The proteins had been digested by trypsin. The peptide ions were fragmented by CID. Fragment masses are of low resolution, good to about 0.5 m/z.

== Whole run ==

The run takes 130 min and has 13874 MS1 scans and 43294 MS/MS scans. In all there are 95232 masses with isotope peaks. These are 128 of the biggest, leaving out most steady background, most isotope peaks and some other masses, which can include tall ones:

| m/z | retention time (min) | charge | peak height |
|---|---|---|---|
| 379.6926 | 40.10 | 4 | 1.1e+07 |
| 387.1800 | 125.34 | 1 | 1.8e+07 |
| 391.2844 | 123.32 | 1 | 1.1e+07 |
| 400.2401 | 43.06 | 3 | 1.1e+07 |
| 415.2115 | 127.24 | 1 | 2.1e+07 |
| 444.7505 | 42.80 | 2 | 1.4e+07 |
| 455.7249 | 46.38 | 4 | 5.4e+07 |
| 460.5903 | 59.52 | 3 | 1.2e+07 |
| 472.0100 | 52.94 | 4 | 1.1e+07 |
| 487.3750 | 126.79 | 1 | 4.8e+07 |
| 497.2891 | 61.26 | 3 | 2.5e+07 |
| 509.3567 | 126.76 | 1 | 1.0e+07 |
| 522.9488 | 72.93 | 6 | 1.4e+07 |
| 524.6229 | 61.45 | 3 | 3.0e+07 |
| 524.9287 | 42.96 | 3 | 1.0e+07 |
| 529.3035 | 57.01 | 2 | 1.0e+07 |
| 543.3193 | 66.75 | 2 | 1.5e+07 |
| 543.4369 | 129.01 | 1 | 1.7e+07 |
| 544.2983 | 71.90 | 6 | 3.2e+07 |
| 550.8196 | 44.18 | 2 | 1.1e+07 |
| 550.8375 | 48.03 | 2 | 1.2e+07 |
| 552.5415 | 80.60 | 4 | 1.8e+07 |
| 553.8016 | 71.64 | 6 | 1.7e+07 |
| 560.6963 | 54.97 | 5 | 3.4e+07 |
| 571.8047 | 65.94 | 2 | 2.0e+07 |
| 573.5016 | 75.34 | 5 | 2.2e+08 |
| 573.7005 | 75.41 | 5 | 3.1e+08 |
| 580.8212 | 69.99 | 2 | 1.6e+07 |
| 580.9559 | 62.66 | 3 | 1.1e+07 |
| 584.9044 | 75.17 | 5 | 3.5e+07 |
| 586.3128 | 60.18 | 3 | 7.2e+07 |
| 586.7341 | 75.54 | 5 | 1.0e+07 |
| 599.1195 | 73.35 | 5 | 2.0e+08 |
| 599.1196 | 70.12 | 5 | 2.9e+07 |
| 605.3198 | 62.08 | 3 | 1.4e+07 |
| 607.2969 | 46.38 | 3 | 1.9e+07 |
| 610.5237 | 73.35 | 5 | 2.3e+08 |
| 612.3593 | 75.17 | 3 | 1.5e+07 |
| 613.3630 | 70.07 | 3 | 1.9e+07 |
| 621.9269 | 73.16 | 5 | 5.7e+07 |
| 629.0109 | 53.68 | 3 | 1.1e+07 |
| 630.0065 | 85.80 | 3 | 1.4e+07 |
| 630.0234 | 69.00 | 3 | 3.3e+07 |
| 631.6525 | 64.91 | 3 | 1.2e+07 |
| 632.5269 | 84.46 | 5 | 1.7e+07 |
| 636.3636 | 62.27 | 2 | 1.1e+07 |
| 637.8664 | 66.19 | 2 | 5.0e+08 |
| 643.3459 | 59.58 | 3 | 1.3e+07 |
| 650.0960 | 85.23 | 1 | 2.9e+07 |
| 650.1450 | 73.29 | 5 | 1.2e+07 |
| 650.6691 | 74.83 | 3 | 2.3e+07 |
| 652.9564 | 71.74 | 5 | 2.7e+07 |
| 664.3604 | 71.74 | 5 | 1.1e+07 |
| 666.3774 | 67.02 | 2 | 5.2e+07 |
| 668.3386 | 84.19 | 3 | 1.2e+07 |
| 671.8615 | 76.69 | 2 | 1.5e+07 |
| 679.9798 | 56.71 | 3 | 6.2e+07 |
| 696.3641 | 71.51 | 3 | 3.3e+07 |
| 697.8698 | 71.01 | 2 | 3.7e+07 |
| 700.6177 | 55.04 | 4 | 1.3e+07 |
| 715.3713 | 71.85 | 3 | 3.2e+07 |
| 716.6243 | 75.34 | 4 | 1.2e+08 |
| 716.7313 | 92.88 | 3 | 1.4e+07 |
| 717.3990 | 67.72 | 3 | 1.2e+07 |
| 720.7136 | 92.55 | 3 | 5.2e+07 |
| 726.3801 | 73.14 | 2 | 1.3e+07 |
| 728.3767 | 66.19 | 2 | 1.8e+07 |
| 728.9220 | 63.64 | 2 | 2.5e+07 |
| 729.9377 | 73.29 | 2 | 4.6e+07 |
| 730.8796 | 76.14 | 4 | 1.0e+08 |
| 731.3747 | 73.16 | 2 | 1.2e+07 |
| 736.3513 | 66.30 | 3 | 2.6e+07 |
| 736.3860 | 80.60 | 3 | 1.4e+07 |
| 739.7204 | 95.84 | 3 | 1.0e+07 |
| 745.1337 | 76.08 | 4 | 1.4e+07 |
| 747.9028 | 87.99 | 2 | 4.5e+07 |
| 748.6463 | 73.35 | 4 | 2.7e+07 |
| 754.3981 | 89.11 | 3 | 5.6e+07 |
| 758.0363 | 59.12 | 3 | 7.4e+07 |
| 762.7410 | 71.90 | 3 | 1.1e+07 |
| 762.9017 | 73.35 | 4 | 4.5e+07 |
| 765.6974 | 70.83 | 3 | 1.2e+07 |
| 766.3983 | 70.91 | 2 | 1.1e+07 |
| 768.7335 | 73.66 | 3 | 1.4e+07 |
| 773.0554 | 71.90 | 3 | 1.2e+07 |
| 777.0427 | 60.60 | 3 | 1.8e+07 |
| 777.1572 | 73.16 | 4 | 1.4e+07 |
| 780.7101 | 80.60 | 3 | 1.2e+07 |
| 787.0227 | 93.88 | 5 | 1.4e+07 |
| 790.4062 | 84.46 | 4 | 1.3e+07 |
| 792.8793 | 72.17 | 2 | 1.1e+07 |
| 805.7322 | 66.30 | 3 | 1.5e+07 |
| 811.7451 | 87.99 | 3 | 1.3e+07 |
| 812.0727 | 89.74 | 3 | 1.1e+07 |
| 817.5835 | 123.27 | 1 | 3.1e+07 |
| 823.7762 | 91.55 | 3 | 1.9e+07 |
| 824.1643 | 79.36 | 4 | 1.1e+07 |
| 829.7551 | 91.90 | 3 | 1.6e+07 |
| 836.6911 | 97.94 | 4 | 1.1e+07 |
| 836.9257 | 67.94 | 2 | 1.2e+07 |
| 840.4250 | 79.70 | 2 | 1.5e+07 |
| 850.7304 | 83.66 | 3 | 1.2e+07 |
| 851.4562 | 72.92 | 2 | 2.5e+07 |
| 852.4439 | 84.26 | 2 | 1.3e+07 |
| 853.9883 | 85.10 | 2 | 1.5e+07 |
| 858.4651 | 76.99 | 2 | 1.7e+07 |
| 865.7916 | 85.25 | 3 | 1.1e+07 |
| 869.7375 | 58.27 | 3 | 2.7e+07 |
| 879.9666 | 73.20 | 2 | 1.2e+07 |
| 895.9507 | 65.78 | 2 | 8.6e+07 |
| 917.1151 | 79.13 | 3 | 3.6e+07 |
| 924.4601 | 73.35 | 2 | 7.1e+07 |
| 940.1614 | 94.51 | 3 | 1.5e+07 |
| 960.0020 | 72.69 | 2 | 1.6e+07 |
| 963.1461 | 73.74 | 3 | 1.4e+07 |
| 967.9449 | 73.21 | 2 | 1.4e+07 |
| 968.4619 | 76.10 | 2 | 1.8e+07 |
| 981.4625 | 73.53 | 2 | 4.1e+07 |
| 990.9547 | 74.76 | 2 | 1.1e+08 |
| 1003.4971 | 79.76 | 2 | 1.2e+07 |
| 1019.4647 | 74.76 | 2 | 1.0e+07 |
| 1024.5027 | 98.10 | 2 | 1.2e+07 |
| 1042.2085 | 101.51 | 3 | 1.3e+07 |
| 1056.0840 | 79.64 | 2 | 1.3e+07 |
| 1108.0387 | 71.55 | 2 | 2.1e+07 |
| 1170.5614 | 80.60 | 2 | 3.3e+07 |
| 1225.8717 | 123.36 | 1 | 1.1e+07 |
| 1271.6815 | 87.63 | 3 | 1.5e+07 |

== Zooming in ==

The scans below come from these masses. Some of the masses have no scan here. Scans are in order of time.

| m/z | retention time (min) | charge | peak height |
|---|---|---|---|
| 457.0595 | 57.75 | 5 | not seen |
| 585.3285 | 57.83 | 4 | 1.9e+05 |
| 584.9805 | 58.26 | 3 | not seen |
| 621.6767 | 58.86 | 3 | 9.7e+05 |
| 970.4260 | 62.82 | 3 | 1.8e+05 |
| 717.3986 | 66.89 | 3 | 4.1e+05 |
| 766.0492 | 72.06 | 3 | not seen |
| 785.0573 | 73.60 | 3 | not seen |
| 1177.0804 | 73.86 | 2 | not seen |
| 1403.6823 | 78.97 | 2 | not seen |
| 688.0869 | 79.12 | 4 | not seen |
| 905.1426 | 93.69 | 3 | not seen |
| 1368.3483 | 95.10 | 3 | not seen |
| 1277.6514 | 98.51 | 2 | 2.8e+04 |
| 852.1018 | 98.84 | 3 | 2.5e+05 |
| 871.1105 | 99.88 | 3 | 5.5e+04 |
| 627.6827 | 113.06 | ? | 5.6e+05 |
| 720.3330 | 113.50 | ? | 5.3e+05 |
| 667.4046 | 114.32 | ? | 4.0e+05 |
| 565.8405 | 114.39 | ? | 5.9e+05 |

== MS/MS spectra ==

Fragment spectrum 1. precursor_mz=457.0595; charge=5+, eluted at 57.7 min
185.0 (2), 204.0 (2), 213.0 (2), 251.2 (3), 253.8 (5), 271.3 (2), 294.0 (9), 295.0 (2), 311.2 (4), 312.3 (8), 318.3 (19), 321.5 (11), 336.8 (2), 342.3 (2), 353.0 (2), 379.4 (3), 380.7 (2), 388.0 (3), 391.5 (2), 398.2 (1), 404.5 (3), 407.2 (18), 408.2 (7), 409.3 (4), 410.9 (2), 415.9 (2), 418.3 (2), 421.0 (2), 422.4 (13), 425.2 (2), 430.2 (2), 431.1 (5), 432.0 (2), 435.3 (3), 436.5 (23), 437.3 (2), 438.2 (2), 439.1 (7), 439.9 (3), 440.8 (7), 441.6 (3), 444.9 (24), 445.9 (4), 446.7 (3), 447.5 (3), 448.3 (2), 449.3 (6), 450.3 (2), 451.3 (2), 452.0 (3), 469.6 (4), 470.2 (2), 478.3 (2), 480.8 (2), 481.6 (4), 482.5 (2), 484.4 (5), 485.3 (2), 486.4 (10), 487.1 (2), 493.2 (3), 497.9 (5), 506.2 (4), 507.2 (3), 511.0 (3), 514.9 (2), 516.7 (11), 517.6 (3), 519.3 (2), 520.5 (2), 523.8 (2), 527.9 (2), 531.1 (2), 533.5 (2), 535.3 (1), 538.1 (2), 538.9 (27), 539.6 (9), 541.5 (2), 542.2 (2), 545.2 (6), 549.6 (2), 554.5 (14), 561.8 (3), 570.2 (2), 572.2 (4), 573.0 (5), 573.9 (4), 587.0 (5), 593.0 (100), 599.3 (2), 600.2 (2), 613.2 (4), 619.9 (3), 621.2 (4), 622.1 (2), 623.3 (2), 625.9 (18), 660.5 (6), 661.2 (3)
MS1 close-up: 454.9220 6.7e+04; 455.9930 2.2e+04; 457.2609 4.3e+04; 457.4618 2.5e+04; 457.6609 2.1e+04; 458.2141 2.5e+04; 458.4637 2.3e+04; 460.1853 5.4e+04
Peak annotations: y(3) +IFK at 407.2, y(4) +V at 506.2, y(5) +D at 621.2, b(10)^2 at 538.9, b(14)^3 at 516.7, b(15)^3 +L at 554.5, b(16)^3 +D at 593.0, b(17)^3 +V at 625.9, y(2) or b(3) at 294.0, y(3) iso1 at 408.2, y(5) iso1 at 622.1
Best candidate: GVHTVKNPENFKVPLDVIFK
Estimated probability: 90%

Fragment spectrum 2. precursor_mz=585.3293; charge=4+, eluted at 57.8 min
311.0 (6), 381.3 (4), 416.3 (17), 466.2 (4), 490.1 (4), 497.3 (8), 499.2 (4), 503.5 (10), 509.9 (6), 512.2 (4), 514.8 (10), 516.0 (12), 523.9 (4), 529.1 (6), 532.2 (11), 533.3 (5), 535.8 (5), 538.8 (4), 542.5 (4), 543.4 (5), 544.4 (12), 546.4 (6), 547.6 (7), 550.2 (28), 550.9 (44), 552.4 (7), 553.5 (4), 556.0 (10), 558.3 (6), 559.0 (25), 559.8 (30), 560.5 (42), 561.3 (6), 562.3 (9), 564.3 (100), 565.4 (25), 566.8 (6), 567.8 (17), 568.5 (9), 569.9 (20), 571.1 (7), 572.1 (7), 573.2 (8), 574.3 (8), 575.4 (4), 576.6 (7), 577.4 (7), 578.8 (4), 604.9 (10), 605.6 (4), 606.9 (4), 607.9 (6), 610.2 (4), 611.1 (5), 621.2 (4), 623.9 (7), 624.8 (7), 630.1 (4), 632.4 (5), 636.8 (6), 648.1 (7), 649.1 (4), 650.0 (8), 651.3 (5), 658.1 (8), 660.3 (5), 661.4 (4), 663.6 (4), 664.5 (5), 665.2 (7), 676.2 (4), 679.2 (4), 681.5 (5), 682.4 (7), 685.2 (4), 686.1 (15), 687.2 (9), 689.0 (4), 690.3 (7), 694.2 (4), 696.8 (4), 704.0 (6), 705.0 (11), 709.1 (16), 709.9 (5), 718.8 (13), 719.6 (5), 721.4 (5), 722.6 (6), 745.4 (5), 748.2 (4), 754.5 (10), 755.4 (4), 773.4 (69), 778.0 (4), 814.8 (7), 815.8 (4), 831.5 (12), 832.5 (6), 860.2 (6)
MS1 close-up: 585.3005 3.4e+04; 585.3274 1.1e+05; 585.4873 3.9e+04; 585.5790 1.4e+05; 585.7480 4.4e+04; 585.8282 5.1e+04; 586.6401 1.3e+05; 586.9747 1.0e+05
Peak annotations: y(7) at 831.5, y(7)^2 at 416.3, y(13)^2 at 773.4, b(12)^2 at 705.0, b(13)^2 +V at 754.5, b(13)^3 at 503.5, y(7) iso1 at 832.5
Best candidate: [Carbamidomethyl]-GVHTVKNPENFKVPLDVIFK
Estimated probability: 20%
Close rivals: GVH[Carbamidomethyl]TVKNPENFKVPLDVIFK (confidence 20%)

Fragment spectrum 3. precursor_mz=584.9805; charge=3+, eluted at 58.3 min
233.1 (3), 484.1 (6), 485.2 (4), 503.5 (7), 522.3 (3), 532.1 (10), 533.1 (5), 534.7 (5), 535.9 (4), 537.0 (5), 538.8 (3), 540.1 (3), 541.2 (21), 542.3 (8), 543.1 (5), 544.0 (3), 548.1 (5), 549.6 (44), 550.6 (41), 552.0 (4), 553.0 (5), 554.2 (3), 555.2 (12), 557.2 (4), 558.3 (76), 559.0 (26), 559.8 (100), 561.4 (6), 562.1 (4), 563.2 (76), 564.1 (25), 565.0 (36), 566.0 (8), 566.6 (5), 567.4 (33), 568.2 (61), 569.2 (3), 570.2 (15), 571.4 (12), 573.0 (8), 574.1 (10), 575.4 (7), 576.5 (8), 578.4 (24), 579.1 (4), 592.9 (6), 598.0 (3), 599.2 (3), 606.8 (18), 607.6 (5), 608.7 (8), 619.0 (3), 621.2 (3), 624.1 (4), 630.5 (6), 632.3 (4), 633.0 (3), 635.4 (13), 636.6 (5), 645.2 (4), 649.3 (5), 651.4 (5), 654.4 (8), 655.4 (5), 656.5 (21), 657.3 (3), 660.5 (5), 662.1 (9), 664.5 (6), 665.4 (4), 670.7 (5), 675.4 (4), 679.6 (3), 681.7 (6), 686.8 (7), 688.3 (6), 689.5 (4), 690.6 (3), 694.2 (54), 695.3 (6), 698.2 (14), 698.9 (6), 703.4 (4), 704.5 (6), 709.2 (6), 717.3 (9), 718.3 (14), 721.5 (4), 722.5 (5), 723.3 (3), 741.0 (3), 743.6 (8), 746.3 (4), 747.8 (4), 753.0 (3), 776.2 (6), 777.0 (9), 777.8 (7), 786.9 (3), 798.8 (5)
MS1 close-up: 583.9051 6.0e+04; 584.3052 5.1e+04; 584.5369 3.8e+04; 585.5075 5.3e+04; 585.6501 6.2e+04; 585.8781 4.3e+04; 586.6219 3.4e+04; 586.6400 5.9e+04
Peak annotations: nothing assigned
Best candidate: no confident match

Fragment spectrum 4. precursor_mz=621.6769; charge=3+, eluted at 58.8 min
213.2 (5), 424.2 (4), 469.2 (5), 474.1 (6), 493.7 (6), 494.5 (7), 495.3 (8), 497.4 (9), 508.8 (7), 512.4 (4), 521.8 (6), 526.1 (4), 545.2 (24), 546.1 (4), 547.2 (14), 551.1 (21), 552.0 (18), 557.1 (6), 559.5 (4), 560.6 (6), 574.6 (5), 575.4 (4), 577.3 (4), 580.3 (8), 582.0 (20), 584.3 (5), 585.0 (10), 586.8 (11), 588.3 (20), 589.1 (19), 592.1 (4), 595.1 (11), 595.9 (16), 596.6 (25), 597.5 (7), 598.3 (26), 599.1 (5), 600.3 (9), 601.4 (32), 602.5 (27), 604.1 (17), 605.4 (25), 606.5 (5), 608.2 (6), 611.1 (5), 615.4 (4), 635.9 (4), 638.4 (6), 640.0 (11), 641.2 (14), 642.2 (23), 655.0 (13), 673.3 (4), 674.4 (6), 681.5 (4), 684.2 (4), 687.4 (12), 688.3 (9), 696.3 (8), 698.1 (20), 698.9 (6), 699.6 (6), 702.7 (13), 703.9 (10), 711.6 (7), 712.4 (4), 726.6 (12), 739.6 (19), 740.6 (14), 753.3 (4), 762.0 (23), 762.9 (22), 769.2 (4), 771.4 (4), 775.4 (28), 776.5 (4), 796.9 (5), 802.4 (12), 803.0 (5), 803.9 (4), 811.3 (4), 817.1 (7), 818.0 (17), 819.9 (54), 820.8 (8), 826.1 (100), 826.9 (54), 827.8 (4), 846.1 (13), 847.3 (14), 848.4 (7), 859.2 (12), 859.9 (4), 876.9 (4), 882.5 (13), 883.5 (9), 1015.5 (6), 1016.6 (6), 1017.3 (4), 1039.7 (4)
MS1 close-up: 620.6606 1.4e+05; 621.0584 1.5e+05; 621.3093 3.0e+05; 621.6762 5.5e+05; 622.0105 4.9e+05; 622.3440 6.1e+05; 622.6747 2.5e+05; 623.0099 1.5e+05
Peak annotations: y(5) at 588.3, y(6) +V at 687.4, y(7) +C[Carbamidomethyl] at 847.3, y(7)^2 at 424.2, y(10)^2 +RDY at 641.2, y(11)^2 +I at 698.1, y(12)^2 +Q at 762.0, y(13)^2 +Q at 826.1, y(13)^3 at 551.1, y(14)^2 +L at 882.5, b(2) +VL at 213.2, b(13)^2 at 802.4, b(14)^2 +I at 859.2, y(7) iso1 at 848.4
Best candidate: VLQQIRDYC[Carbamidomethyl]VTNLIK
Estimated probability: 99%

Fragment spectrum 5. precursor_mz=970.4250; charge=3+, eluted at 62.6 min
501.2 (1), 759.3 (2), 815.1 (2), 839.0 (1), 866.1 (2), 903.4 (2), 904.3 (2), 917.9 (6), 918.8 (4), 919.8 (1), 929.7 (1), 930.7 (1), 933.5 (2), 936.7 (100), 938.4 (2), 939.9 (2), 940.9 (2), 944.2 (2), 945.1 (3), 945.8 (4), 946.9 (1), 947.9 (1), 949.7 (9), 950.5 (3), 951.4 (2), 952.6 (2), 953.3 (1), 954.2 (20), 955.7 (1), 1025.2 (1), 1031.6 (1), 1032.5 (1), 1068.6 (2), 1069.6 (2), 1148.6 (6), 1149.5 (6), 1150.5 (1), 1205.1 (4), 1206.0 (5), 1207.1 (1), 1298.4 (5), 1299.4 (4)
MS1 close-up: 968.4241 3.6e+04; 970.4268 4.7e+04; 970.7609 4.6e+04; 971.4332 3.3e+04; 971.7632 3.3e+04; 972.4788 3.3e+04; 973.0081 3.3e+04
Peak annotations: y(19)^2 at 1148.6, y(20)^2 +I at 1205.1, y(21)^2 +W at 1298.4
Best candidate: NSLWIC[Carbamidomethyl]SNEEC[Carbamidomethyl]PGEC[Carbamidomethyl]LVTGQSH[Carbamidomethyl]FK
Estimated probability: 30%

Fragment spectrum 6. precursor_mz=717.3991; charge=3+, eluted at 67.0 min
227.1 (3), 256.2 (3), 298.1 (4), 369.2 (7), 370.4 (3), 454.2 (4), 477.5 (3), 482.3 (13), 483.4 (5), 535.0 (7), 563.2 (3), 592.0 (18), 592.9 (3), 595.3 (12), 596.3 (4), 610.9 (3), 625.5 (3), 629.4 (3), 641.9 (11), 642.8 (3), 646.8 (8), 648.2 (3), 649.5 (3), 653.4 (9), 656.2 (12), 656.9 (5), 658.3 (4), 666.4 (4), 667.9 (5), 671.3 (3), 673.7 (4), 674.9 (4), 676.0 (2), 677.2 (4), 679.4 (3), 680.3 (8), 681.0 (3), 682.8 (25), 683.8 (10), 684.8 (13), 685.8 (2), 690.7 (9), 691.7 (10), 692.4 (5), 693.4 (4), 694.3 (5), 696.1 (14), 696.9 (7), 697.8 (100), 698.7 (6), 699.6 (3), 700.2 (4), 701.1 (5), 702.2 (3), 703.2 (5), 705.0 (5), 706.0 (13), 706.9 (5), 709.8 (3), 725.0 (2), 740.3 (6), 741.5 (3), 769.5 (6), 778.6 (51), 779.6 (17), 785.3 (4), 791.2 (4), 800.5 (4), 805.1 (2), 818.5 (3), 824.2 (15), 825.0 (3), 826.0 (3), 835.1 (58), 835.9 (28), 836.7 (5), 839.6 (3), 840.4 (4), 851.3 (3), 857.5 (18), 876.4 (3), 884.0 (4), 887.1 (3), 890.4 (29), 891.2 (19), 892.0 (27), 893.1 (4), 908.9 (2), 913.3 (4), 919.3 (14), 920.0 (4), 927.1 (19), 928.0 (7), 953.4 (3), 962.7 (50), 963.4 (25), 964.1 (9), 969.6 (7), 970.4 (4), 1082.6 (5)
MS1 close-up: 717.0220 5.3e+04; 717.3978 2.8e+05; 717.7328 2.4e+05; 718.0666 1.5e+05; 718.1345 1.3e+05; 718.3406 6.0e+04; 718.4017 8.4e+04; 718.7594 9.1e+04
Peak annotations: y(6) at 656.2, y(7) +E at 785.3, y(16)^2 at 778.6, y(17)^2 +I at 835.1, b(5) at 482.3, b(6) +I at 595.3, b(12) at 1082.6, b(5) iso1 at 483.4, b(6) iso1 at 596.3
Best candidate: VIVIGIGNSGGDLAVEISHTAK
Estimated probability: 80%

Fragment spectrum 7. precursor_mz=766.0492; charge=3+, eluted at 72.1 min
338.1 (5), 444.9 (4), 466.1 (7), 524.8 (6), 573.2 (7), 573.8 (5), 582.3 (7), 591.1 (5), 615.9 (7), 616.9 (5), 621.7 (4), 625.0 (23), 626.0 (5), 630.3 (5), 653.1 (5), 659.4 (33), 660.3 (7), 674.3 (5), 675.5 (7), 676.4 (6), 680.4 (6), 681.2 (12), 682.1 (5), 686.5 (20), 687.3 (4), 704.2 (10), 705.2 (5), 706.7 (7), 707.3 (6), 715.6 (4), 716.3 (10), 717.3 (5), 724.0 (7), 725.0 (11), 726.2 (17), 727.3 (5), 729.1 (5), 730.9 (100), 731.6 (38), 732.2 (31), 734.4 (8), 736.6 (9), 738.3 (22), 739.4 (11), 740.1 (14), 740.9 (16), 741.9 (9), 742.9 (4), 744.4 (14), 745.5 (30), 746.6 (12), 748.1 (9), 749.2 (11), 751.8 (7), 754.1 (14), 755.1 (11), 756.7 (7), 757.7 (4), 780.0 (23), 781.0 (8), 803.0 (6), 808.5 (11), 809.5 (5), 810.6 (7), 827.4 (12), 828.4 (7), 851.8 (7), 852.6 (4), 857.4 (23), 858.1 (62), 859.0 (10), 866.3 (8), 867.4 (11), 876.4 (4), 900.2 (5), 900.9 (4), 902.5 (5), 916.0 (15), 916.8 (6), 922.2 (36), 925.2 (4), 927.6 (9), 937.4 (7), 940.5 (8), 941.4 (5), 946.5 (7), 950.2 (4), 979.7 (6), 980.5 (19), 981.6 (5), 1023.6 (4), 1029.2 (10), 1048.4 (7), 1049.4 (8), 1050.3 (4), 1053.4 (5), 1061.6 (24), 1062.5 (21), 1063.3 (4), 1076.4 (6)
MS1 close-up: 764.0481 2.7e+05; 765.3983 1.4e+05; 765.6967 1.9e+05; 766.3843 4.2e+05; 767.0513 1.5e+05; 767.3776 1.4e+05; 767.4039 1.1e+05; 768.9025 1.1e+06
Peak annotations: y(5) at 681.2, y(6) +G at 738.3, y(7) +Q at 866.3, y(8) +A at 937.4, y(11)^2 +PLT at 625.0, b(9) at 1048.4, b(13)^2 at 716.3, b(14)^2 +Q at 780.0, b(15)^2 +G at 808.5, b(17)^2 +SQ at 916.0, b(19)^2 +QY at 1061.6, y(13)-H2O^2 at 725.0, y(5) iso1 at 682.1, y(6) iso1 at 739.4
Best candidate: LHFFMPGFAPLTAQGSQQYR
Estimated probability: 99%

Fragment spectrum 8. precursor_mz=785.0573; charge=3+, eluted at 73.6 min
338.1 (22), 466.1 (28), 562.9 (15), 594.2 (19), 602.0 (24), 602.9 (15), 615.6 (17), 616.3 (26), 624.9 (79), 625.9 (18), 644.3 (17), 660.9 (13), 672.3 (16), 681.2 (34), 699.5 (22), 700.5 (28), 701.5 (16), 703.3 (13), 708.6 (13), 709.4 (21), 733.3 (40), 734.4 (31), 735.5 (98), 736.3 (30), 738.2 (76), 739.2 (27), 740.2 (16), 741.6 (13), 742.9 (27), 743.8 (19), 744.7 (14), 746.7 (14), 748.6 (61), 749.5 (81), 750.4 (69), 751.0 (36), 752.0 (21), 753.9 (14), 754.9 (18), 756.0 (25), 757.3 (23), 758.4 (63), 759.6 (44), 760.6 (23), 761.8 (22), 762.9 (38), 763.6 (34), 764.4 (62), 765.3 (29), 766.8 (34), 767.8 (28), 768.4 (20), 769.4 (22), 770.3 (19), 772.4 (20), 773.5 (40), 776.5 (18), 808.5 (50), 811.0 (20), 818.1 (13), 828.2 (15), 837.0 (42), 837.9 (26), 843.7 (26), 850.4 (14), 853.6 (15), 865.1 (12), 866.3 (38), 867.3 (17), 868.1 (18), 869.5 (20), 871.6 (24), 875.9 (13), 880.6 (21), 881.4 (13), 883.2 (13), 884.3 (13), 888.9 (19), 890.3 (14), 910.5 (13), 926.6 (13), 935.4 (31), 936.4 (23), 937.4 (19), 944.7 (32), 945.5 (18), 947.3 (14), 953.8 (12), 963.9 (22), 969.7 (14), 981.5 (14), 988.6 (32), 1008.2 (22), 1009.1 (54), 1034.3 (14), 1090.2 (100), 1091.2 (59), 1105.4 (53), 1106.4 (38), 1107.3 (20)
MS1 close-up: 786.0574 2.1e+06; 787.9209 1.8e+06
Peak annotations: y(2) +YR at 338.1, y(3) +Q at 466.1, y(4) +Q at 594.2, y(5) +S at 681.2, y(6) +G at 738.2, y(7) +Q at 866.3, y(8) +A at 937.4, y(11)^2 +PLT at 624.9, y(15)^2 at 811.0, b(5) at 733.3, b(8) +PGF at 1034.3, b(9) +A at 1105.4, b(14)^2 at 808.5, b(15)^2 +G at 837.0, b(16)^2 +S at 880.6, b(17)^2 +Q at 944.7, b(19)^2 +QY at 1090.2, y(6) iso1 at 739.2, y(7) iso1 at 867.3, b(9) iso1 at 1106.4
Best candidate: [Carbamidomethyl]-LHFFMPGFAPLTAQGSQQYR
Estimated probability: 40%
Close rivals: LH[Carbamidomethyl]FFMPGFAPLTAQGSQQYR (confidence 20%); LHFFM[Carbamidomethyl]PGFAPLTAQGSQQYR (confidence 10%)

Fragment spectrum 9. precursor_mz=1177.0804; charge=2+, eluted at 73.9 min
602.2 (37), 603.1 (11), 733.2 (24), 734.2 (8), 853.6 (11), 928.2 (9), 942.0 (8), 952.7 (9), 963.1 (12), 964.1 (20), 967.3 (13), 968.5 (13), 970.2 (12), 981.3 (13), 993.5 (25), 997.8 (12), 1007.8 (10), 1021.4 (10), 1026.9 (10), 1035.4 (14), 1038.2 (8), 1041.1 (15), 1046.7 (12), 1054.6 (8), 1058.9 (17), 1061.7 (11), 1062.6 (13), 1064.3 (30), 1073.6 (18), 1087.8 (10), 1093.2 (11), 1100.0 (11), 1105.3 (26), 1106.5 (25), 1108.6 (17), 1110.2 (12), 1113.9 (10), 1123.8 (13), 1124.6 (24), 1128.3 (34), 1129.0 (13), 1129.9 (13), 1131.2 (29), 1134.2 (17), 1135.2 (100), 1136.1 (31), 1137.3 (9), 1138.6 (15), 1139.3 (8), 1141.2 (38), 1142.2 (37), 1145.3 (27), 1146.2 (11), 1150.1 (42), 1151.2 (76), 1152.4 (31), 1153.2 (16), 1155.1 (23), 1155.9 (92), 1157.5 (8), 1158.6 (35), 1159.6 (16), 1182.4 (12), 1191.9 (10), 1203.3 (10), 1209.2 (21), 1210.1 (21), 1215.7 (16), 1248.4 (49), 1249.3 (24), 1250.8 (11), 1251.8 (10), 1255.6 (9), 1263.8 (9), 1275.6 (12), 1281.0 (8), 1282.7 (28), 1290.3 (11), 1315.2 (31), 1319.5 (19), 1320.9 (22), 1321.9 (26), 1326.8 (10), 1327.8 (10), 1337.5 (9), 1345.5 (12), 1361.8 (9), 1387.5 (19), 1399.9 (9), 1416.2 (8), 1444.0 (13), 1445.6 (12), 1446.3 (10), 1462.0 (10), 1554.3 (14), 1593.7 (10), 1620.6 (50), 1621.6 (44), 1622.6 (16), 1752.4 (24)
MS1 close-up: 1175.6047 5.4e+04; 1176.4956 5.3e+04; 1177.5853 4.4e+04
Peak annotations: y(9) at 1038.2, y(10) +L at 1151.2, y(11) +P at 1248.4, y(12) +A at 1319.5, y(15) +PGF at 1620.6, b(4) at 602.2, b(5) +M at 733.2, b(9) at 1105.3, b(4) iso1 at 603.1, b(5) iso1 at 734.2, y(10) iso1 at 1152.4, y(11) iso1 at 1249.3, y(15) iso1 at 1621.6
Best candidate: [Carbamidomethyl]-LHFFMPGFAPLTAQGSQQYR
Estimated probability: 20%
Close rivals: LH[Carbamidomethyl]FFMPGFAPLTAQGSQQYR (confidence 10%)

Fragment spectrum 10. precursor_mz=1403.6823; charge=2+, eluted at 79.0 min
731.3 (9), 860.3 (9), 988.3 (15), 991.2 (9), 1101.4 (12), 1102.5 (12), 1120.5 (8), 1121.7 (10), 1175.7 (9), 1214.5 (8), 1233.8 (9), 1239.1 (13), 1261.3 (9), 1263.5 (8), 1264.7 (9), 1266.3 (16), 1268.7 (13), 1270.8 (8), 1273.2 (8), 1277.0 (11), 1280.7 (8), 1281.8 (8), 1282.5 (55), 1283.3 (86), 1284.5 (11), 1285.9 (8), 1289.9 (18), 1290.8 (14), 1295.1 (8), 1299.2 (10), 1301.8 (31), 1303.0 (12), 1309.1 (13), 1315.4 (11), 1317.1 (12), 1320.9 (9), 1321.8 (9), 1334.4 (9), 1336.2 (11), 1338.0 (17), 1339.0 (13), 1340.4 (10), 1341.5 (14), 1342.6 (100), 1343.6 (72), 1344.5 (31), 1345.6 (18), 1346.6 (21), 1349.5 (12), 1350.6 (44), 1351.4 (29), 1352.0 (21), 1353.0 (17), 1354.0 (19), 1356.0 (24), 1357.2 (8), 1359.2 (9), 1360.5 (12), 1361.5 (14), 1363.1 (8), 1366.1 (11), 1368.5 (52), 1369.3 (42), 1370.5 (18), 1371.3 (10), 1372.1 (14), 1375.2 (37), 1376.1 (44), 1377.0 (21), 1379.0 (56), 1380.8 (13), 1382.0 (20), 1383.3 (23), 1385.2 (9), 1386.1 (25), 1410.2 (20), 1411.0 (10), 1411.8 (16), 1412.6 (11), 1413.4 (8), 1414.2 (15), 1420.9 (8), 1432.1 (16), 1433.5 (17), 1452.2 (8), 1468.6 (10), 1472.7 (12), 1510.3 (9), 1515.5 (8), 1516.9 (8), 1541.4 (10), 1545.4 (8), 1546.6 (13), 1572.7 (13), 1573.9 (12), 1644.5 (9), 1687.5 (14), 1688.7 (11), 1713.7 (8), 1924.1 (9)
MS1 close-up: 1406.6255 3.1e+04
Peak annotations: y(5) at 731.3, y(7) +QE at 988.3, y(9) +LL at 1214.5, y(12) +TQE at 1572.7, y(21)-H2O^2 at 1263.5, b(10)-NH3 at 1102.5, y(6) or b(8)-H2O at 860.3, y(8) or b(10)-H2O at 1101.4
Best candidate: DFSALESQLQDTQELLQEE[Carbamidomethyl]NRQK
Estimated probability: 30%
Close rivals: DFSALESQLQDTQELLQE[Carbamidomethyl]ENRQK (confidence 10%)

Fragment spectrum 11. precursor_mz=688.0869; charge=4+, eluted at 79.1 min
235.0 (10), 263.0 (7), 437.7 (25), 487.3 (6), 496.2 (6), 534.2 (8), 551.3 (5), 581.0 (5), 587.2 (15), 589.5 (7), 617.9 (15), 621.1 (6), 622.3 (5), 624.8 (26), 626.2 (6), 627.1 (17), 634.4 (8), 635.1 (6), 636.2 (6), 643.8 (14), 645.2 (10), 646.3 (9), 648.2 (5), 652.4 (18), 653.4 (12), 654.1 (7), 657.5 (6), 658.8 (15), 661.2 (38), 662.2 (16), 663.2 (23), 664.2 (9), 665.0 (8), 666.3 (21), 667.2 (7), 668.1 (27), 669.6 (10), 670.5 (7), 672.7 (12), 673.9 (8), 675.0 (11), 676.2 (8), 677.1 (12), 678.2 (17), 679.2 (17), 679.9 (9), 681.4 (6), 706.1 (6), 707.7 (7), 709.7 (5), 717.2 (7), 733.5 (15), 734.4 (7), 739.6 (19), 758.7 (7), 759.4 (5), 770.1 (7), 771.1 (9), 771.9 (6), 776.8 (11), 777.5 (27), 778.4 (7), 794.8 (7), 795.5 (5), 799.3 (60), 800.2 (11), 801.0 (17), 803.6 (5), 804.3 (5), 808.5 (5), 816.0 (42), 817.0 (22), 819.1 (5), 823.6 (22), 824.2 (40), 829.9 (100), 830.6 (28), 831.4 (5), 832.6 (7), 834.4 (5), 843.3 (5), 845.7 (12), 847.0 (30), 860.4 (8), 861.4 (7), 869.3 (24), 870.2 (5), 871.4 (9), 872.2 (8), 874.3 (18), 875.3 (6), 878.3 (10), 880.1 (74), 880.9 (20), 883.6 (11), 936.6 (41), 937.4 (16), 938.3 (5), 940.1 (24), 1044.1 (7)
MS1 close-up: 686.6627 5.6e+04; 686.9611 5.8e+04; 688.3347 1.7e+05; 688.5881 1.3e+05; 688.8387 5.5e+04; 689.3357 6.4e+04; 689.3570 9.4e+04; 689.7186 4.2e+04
Peak annotations: y(13)^2 at 816.0, y(14)^2 +Q at 880.1, y(14)^3 at 587.2, y(15)^2 +L at 936.6, y(17)^2 +SQ at 1044.1, y(18)^3 +E at 739.6, y(20)^3 +AL at 801.0, y(21)^3 +S at 829.9, b(5) at 534.2, b(6) +E at 663.2, b(8) +SQ at 878.3, b(11)^2 +LQD at 617.9, b(6)-H2O at 645.2, b(8)-H2O at 860.4, b(6) iso1 at 664.2
Best candidate: DFSALESQLQDTQELLQEENRQK
Estimated probability: 99%

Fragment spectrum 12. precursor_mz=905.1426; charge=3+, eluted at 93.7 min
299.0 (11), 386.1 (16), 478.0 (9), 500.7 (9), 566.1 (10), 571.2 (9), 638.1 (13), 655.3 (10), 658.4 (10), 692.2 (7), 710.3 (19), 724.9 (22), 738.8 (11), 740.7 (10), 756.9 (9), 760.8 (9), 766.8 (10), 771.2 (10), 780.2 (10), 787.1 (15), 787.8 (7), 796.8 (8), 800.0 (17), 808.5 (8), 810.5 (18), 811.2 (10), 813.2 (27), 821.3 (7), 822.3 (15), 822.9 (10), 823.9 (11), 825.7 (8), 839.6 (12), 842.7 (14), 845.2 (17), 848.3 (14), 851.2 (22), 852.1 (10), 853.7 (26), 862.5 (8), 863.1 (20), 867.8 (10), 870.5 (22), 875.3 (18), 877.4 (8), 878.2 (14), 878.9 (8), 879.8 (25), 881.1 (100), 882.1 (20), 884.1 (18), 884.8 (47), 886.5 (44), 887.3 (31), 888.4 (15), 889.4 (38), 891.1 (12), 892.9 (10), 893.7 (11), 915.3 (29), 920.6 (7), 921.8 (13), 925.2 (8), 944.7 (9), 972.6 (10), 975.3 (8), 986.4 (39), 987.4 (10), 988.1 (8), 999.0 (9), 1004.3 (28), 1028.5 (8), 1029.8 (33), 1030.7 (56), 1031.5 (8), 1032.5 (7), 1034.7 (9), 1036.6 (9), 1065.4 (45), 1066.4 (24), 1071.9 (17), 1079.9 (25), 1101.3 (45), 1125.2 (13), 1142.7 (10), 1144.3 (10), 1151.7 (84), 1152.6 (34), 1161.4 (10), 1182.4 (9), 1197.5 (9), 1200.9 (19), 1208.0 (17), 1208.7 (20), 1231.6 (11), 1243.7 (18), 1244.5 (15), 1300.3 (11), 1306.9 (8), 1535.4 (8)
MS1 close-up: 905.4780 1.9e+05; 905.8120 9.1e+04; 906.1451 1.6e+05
Peak annotations: nothing assigned
Best candidate: no peptide assigned

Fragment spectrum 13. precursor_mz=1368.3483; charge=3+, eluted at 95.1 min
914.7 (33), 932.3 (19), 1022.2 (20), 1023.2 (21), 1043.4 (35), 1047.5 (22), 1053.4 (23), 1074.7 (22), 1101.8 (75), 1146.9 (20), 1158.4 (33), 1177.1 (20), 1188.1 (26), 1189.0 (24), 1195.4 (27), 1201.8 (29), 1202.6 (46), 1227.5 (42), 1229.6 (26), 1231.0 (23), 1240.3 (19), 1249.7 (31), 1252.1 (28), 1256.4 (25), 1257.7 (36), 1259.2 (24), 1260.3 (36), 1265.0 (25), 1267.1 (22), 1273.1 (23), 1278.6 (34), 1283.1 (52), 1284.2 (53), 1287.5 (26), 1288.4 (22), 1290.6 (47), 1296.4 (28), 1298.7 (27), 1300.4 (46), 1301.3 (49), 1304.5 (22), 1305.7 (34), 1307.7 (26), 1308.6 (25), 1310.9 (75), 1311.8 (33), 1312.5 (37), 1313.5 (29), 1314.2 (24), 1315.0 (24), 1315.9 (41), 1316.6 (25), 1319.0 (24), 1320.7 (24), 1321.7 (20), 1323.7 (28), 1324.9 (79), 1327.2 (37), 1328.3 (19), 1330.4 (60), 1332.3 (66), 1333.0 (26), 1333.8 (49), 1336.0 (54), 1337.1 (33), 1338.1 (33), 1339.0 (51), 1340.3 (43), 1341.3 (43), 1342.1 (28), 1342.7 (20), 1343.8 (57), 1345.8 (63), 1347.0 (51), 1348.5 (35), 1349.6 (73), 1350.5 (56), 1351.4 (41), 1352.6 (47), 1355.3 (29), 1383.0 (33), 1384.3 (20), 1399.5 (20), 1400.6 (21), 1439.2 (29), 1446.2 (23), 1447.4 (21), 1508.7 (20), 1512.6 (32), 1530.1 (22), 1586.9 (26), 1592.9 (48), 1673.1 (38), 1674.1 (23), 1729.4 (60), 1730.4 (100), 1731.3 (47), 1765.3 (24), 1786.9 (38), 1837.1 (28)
Peak annotations: y(9) at 1043.4, y(11) +AL at 1227.5, y(20)^2 at 1101.8, y(21)^2 +L at 1158.4, y(22)^2 +S at 1201.8, y(23)^2 +T at 1252.1, y(24)^2 +C[Carbamidomethyl] at 1332.3, y(25)^2 +T at 1383.0, y(30)^2 at 1729.4, b(27)^2 at 1530.1, b(28)^2 +L at 1586.9, b(11)-H2O at 1320.7, b(11)-H2O iso1 at 1321.7
Best candidate: LSTETINC[Carbamidomethyl]YQQTC[Carbamidomethyl]TSLSATDRTETLALLQQVMGVLR via the M+1 peak
Estimated probability: 65%
Close rivals: LSTETINC[Carbamidomethyl]YQQ[Deamidated]TC[Carbamidomethyl]TSLSATDRTETLALLQQVMGVLR (confidence 15%)

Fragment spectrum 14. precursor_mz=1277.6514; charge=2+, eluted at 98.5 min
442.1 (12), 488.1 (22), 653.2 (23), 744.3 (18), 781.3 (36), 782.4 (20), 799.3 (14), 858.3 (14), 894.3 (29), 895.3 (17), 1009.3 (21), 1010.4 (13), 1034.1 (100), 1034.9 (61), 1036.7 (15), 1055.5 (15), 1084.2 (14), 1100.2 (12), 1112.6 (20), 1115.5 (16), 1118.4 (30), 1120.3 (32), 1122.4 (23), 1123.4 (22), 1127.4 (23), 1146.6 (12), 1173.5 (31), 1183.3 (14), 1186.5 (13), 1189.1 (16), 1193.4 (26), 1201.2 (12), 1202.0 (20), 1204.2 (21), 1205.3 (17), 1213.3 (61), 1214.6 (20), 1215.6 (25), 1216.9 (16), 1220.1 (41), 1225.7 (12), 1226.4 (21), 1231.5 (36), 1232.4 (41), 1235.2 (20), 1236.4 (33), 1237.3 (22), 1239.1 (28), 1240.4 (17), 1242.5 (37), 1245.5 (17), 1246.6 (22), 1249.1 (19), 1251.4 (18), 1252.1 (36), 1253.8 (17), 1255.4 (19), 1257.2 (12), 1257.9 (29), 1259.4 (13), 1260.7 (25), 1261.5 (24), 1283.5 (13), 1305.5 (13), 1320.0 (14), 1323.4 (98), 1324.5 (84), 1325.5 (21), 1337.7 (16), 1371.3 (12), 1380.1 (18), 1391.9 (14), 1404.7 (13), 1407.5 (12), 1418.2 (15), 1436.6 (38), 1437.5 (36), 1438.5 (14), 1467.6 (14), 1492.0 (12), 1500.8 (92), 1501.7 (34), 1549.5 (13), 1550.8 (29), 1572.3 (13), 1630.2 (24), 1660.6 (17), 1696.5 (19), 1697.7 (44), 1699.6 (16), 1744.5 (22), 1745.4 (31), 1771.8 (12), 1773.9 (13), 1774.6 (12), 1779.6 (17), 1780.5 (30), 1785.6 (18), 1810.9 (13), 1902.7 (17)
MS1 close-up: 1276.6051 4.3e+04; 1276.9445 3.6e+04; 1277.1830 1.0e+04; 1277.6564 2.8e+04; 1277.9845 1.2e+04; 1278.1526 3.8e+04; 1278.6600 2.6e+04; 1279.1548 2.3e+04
Peak annotations: y(5) at 653.2, y(7) +GA at 781.3, y(8) +L at 894.3, y(9) +D at 1009.3, y(10) +L at 1122.4, y(11) +N at 1236.4, y(12) +S at 1323.4, y(13) +I at 1436.6, y(18)^2 at 1034.1, b(5) at 488.1, b(8) +PC[Carbamidomethyl]I at 858.3, b(10) +FL at 1118.4, b(11) +I at 1231.5, b(16) at 1773.9, y(12)-H2O at 1305.5, y(7) iso1 at 782.4, y(8) iso1 at 895.3, y(9) iso1 at 1010.4, y(11) iso1 at 1237.3, y(12) iso1 at 1324.5, y(13) iso1 at 1437.5
Best candidate: TGVTEPC[Carbamidomethyl]IFLISNLDLGAFDFPK
Estimated probability: 99%

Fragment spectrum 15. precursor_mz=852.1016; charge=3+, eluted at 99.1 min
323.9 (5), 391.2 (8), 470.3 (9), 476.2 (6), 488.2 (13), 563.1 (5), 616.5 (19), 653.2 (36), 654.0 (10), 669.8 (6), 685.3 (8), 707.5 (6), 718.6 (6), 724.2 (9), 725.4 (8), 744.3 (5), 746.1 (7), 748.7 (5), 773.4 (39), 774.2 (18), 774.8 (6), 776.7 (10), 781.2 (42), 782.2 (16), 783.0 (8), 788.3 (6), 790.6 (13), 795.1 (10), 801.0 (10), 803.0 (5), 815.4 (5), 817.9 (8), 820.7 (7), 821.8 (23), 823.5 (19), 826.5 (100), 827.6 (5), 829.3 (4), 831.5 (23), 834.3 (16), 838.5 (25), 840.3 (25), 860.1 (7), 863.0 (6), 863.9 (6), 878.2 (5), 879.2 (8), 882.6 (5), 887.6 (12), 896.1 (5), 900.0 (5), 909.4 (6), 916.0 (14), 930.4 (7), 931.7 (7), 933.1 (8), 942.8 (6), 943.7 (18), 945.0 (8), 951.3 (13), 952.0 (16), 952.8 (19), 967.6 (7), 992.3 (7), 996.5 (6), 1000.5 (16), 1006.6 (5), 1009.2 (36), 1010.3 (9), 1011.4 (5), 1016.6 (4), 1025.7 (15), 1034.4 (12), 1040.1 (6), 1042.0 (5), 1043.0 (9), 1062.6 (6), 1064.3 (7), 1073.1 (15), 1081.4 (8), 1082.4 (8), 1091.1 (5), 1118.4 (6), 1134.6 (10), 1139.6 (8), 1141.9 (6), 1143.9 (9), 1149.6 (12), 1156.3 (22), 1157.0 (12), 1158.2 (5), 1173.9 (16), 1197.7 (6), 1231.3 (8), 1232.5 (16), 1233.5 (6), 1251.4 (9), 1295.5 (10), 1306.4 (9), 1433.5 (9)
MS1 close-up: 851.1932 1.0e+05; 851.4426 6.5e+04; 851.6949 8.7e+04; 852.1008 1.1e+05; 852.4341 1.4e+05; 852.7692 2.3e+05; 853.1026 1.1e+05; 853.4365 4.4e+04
The same neutral mass as scan 14, in a different charge state. Recurring here: scan 14's b(5), b(10), y(5), y(7), y(9) and y(18)^2.
Peak annotations: y(5) at 653.2, y(6) +A at 724.2, y(7) +G at 781.2, y(9) +DL at 1009.2, y(18)^2 at 1034.4, b(5) at 488.2, b(10) at 1118.4, b(11)^2 +I at 616.5, b(14)^2 +SNL at 773.4, b(16)^2 +DL at 887.6, b(17)^2 +G at 916.0, b(18)^2 +A at 951.3, b(21)^2 +FDF at 1156.3, y(9)-NH3 at 992.3, b(15)-H2O^2 at 821.8, y(3) or y(7)^2 at 391.2, y(7) iso1 at 782.2, y(9) iso1 at 1010.3
Best candidate: TGVTEPC[Carbamidomethyl]IFLISNLDLGAFDFPK
Estimated probability: 90%

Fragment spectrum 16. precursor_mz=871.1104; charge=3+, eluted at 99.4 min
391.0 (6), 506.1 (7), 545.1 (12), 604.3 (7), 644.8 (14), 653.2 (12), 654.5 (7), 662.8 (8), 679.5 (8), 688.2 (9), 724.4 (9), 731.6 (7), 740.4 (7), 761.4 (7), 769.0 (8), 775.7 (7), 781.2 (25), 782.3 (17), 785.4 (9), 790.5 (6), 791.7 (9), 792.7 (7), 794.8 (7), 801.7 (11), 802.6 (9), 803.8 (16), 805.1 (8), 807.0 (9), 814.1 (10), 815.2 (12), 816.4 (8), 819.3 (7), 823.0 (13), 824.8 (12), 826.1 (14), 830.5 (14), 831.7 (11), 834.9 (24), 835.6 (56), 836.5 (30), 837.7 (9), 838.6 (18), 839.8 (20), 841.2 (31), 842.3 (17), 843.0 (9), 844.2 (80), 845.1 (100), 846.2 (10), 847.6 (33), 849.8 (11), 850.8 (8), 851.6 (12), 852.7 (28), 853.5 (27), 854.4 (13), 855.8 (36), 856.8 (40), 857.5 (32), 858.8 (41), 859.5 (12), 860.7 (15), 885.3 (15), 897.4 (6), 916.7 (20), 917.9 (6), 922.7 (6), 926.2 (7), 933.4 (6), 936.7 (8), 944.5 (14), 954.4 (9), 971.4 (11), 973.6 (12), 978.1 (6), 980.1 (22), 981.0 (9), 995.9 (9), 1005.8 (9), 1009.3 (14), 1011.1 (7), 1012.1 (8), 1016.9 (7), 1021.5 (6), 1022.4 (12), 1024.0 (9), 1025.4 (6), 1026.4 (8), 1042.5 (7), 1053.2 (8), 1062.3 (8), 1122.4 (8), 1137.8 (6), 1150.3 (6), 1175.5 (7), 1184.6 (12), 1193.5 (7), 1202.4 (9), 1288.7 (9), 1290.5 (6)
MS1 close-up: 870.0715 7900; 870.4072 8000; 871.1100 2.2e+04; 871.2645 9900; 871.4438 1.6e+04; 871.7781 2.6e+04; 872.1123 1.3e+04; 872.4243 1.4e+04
Peak annotations: y(6) at 724.4, y(7) +G at 781.2, y(10) +LDL at 1122.4, y(14)^2 at 775.7, b(5) at 545.1, b(10) at 1175.5, b(11) +I at 1288.7, b(11)^2 at 644.8, b(15)^2 at 859.5, b(17)^2 +LG at 944.5, b(18)^2 +A at 980.1, b(21)^2 +FDF at 1184.6, b(8)-H2O at 897.4
Best candidate: [Carbamidomethyl]-TGVTEPC[Carbamidomethyl]IFLISNLDLGAFDFPK
Estimated probability: 35%

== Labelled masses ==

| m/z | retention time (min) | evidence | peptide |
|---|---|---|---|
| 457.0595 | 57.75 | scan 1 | GVHTVKNPENFKVPLDVIFK |
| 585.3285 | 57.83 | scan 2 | [Carbamidomethyl]-GVHTVKNPENFKVPLDVIFK (only a guess) |
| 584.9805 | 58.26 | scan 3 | unknown |
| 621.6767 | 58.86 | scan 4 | VLQQIRDYC[Carbamidomethyl]VTNLIK |
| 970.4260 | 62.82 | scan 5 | NSLWIC[Carbamidomethyl]SNEEC[Carbamidomethyl]PGEC[Carbamidomethyl]LVTGQSH[Carbamidomethyl]FK (only a guess) |
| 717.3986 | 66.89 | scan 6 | VIVIGIGNSGGDLAVEISHTAK (uncertain) |
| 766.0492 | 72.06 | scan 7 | LHFFMPGFAPLTAQGSQQYR |
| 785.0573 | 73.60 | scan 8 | [Carbamidomethyl]-LHFFMPGFAPLTAQGSQQYR (only a guess) |
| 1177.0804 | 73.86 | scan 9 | [Carbamidomethyl]-LHFFMPGFAPLTAQGSQQYR (only a guess) |
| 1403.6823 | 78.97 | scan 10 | DFSALESQLQDTQELLQEE[Carbamidomethyl]NRQK (only a guess) |
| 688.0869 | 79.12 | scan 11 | DFSALESQLQDTQELLQEENRQK |
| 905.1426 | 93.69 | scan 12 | unknown |
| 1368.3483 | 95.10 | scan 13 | LSTETINC[Carbamidomethyl]YQQTC[Carbamidomethyl]TSLSATDRTETLALLQQVMGVLR via the M+1 peak (uncertain) |
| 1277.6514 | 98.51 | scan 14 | TGVTEPC[Carbamidomethyl]IFLISNLDLGAFDFPK |
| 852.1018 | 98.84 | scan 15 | TGVTEPC[Carbamidomethyl]IFLISNLDLGAFDFPK |
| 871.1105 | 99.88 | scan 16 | [Carbamidomethyl]-TGVTEPC[Carbamidomethyl]IFLISNLDLGAFDFPK (only a guess) |
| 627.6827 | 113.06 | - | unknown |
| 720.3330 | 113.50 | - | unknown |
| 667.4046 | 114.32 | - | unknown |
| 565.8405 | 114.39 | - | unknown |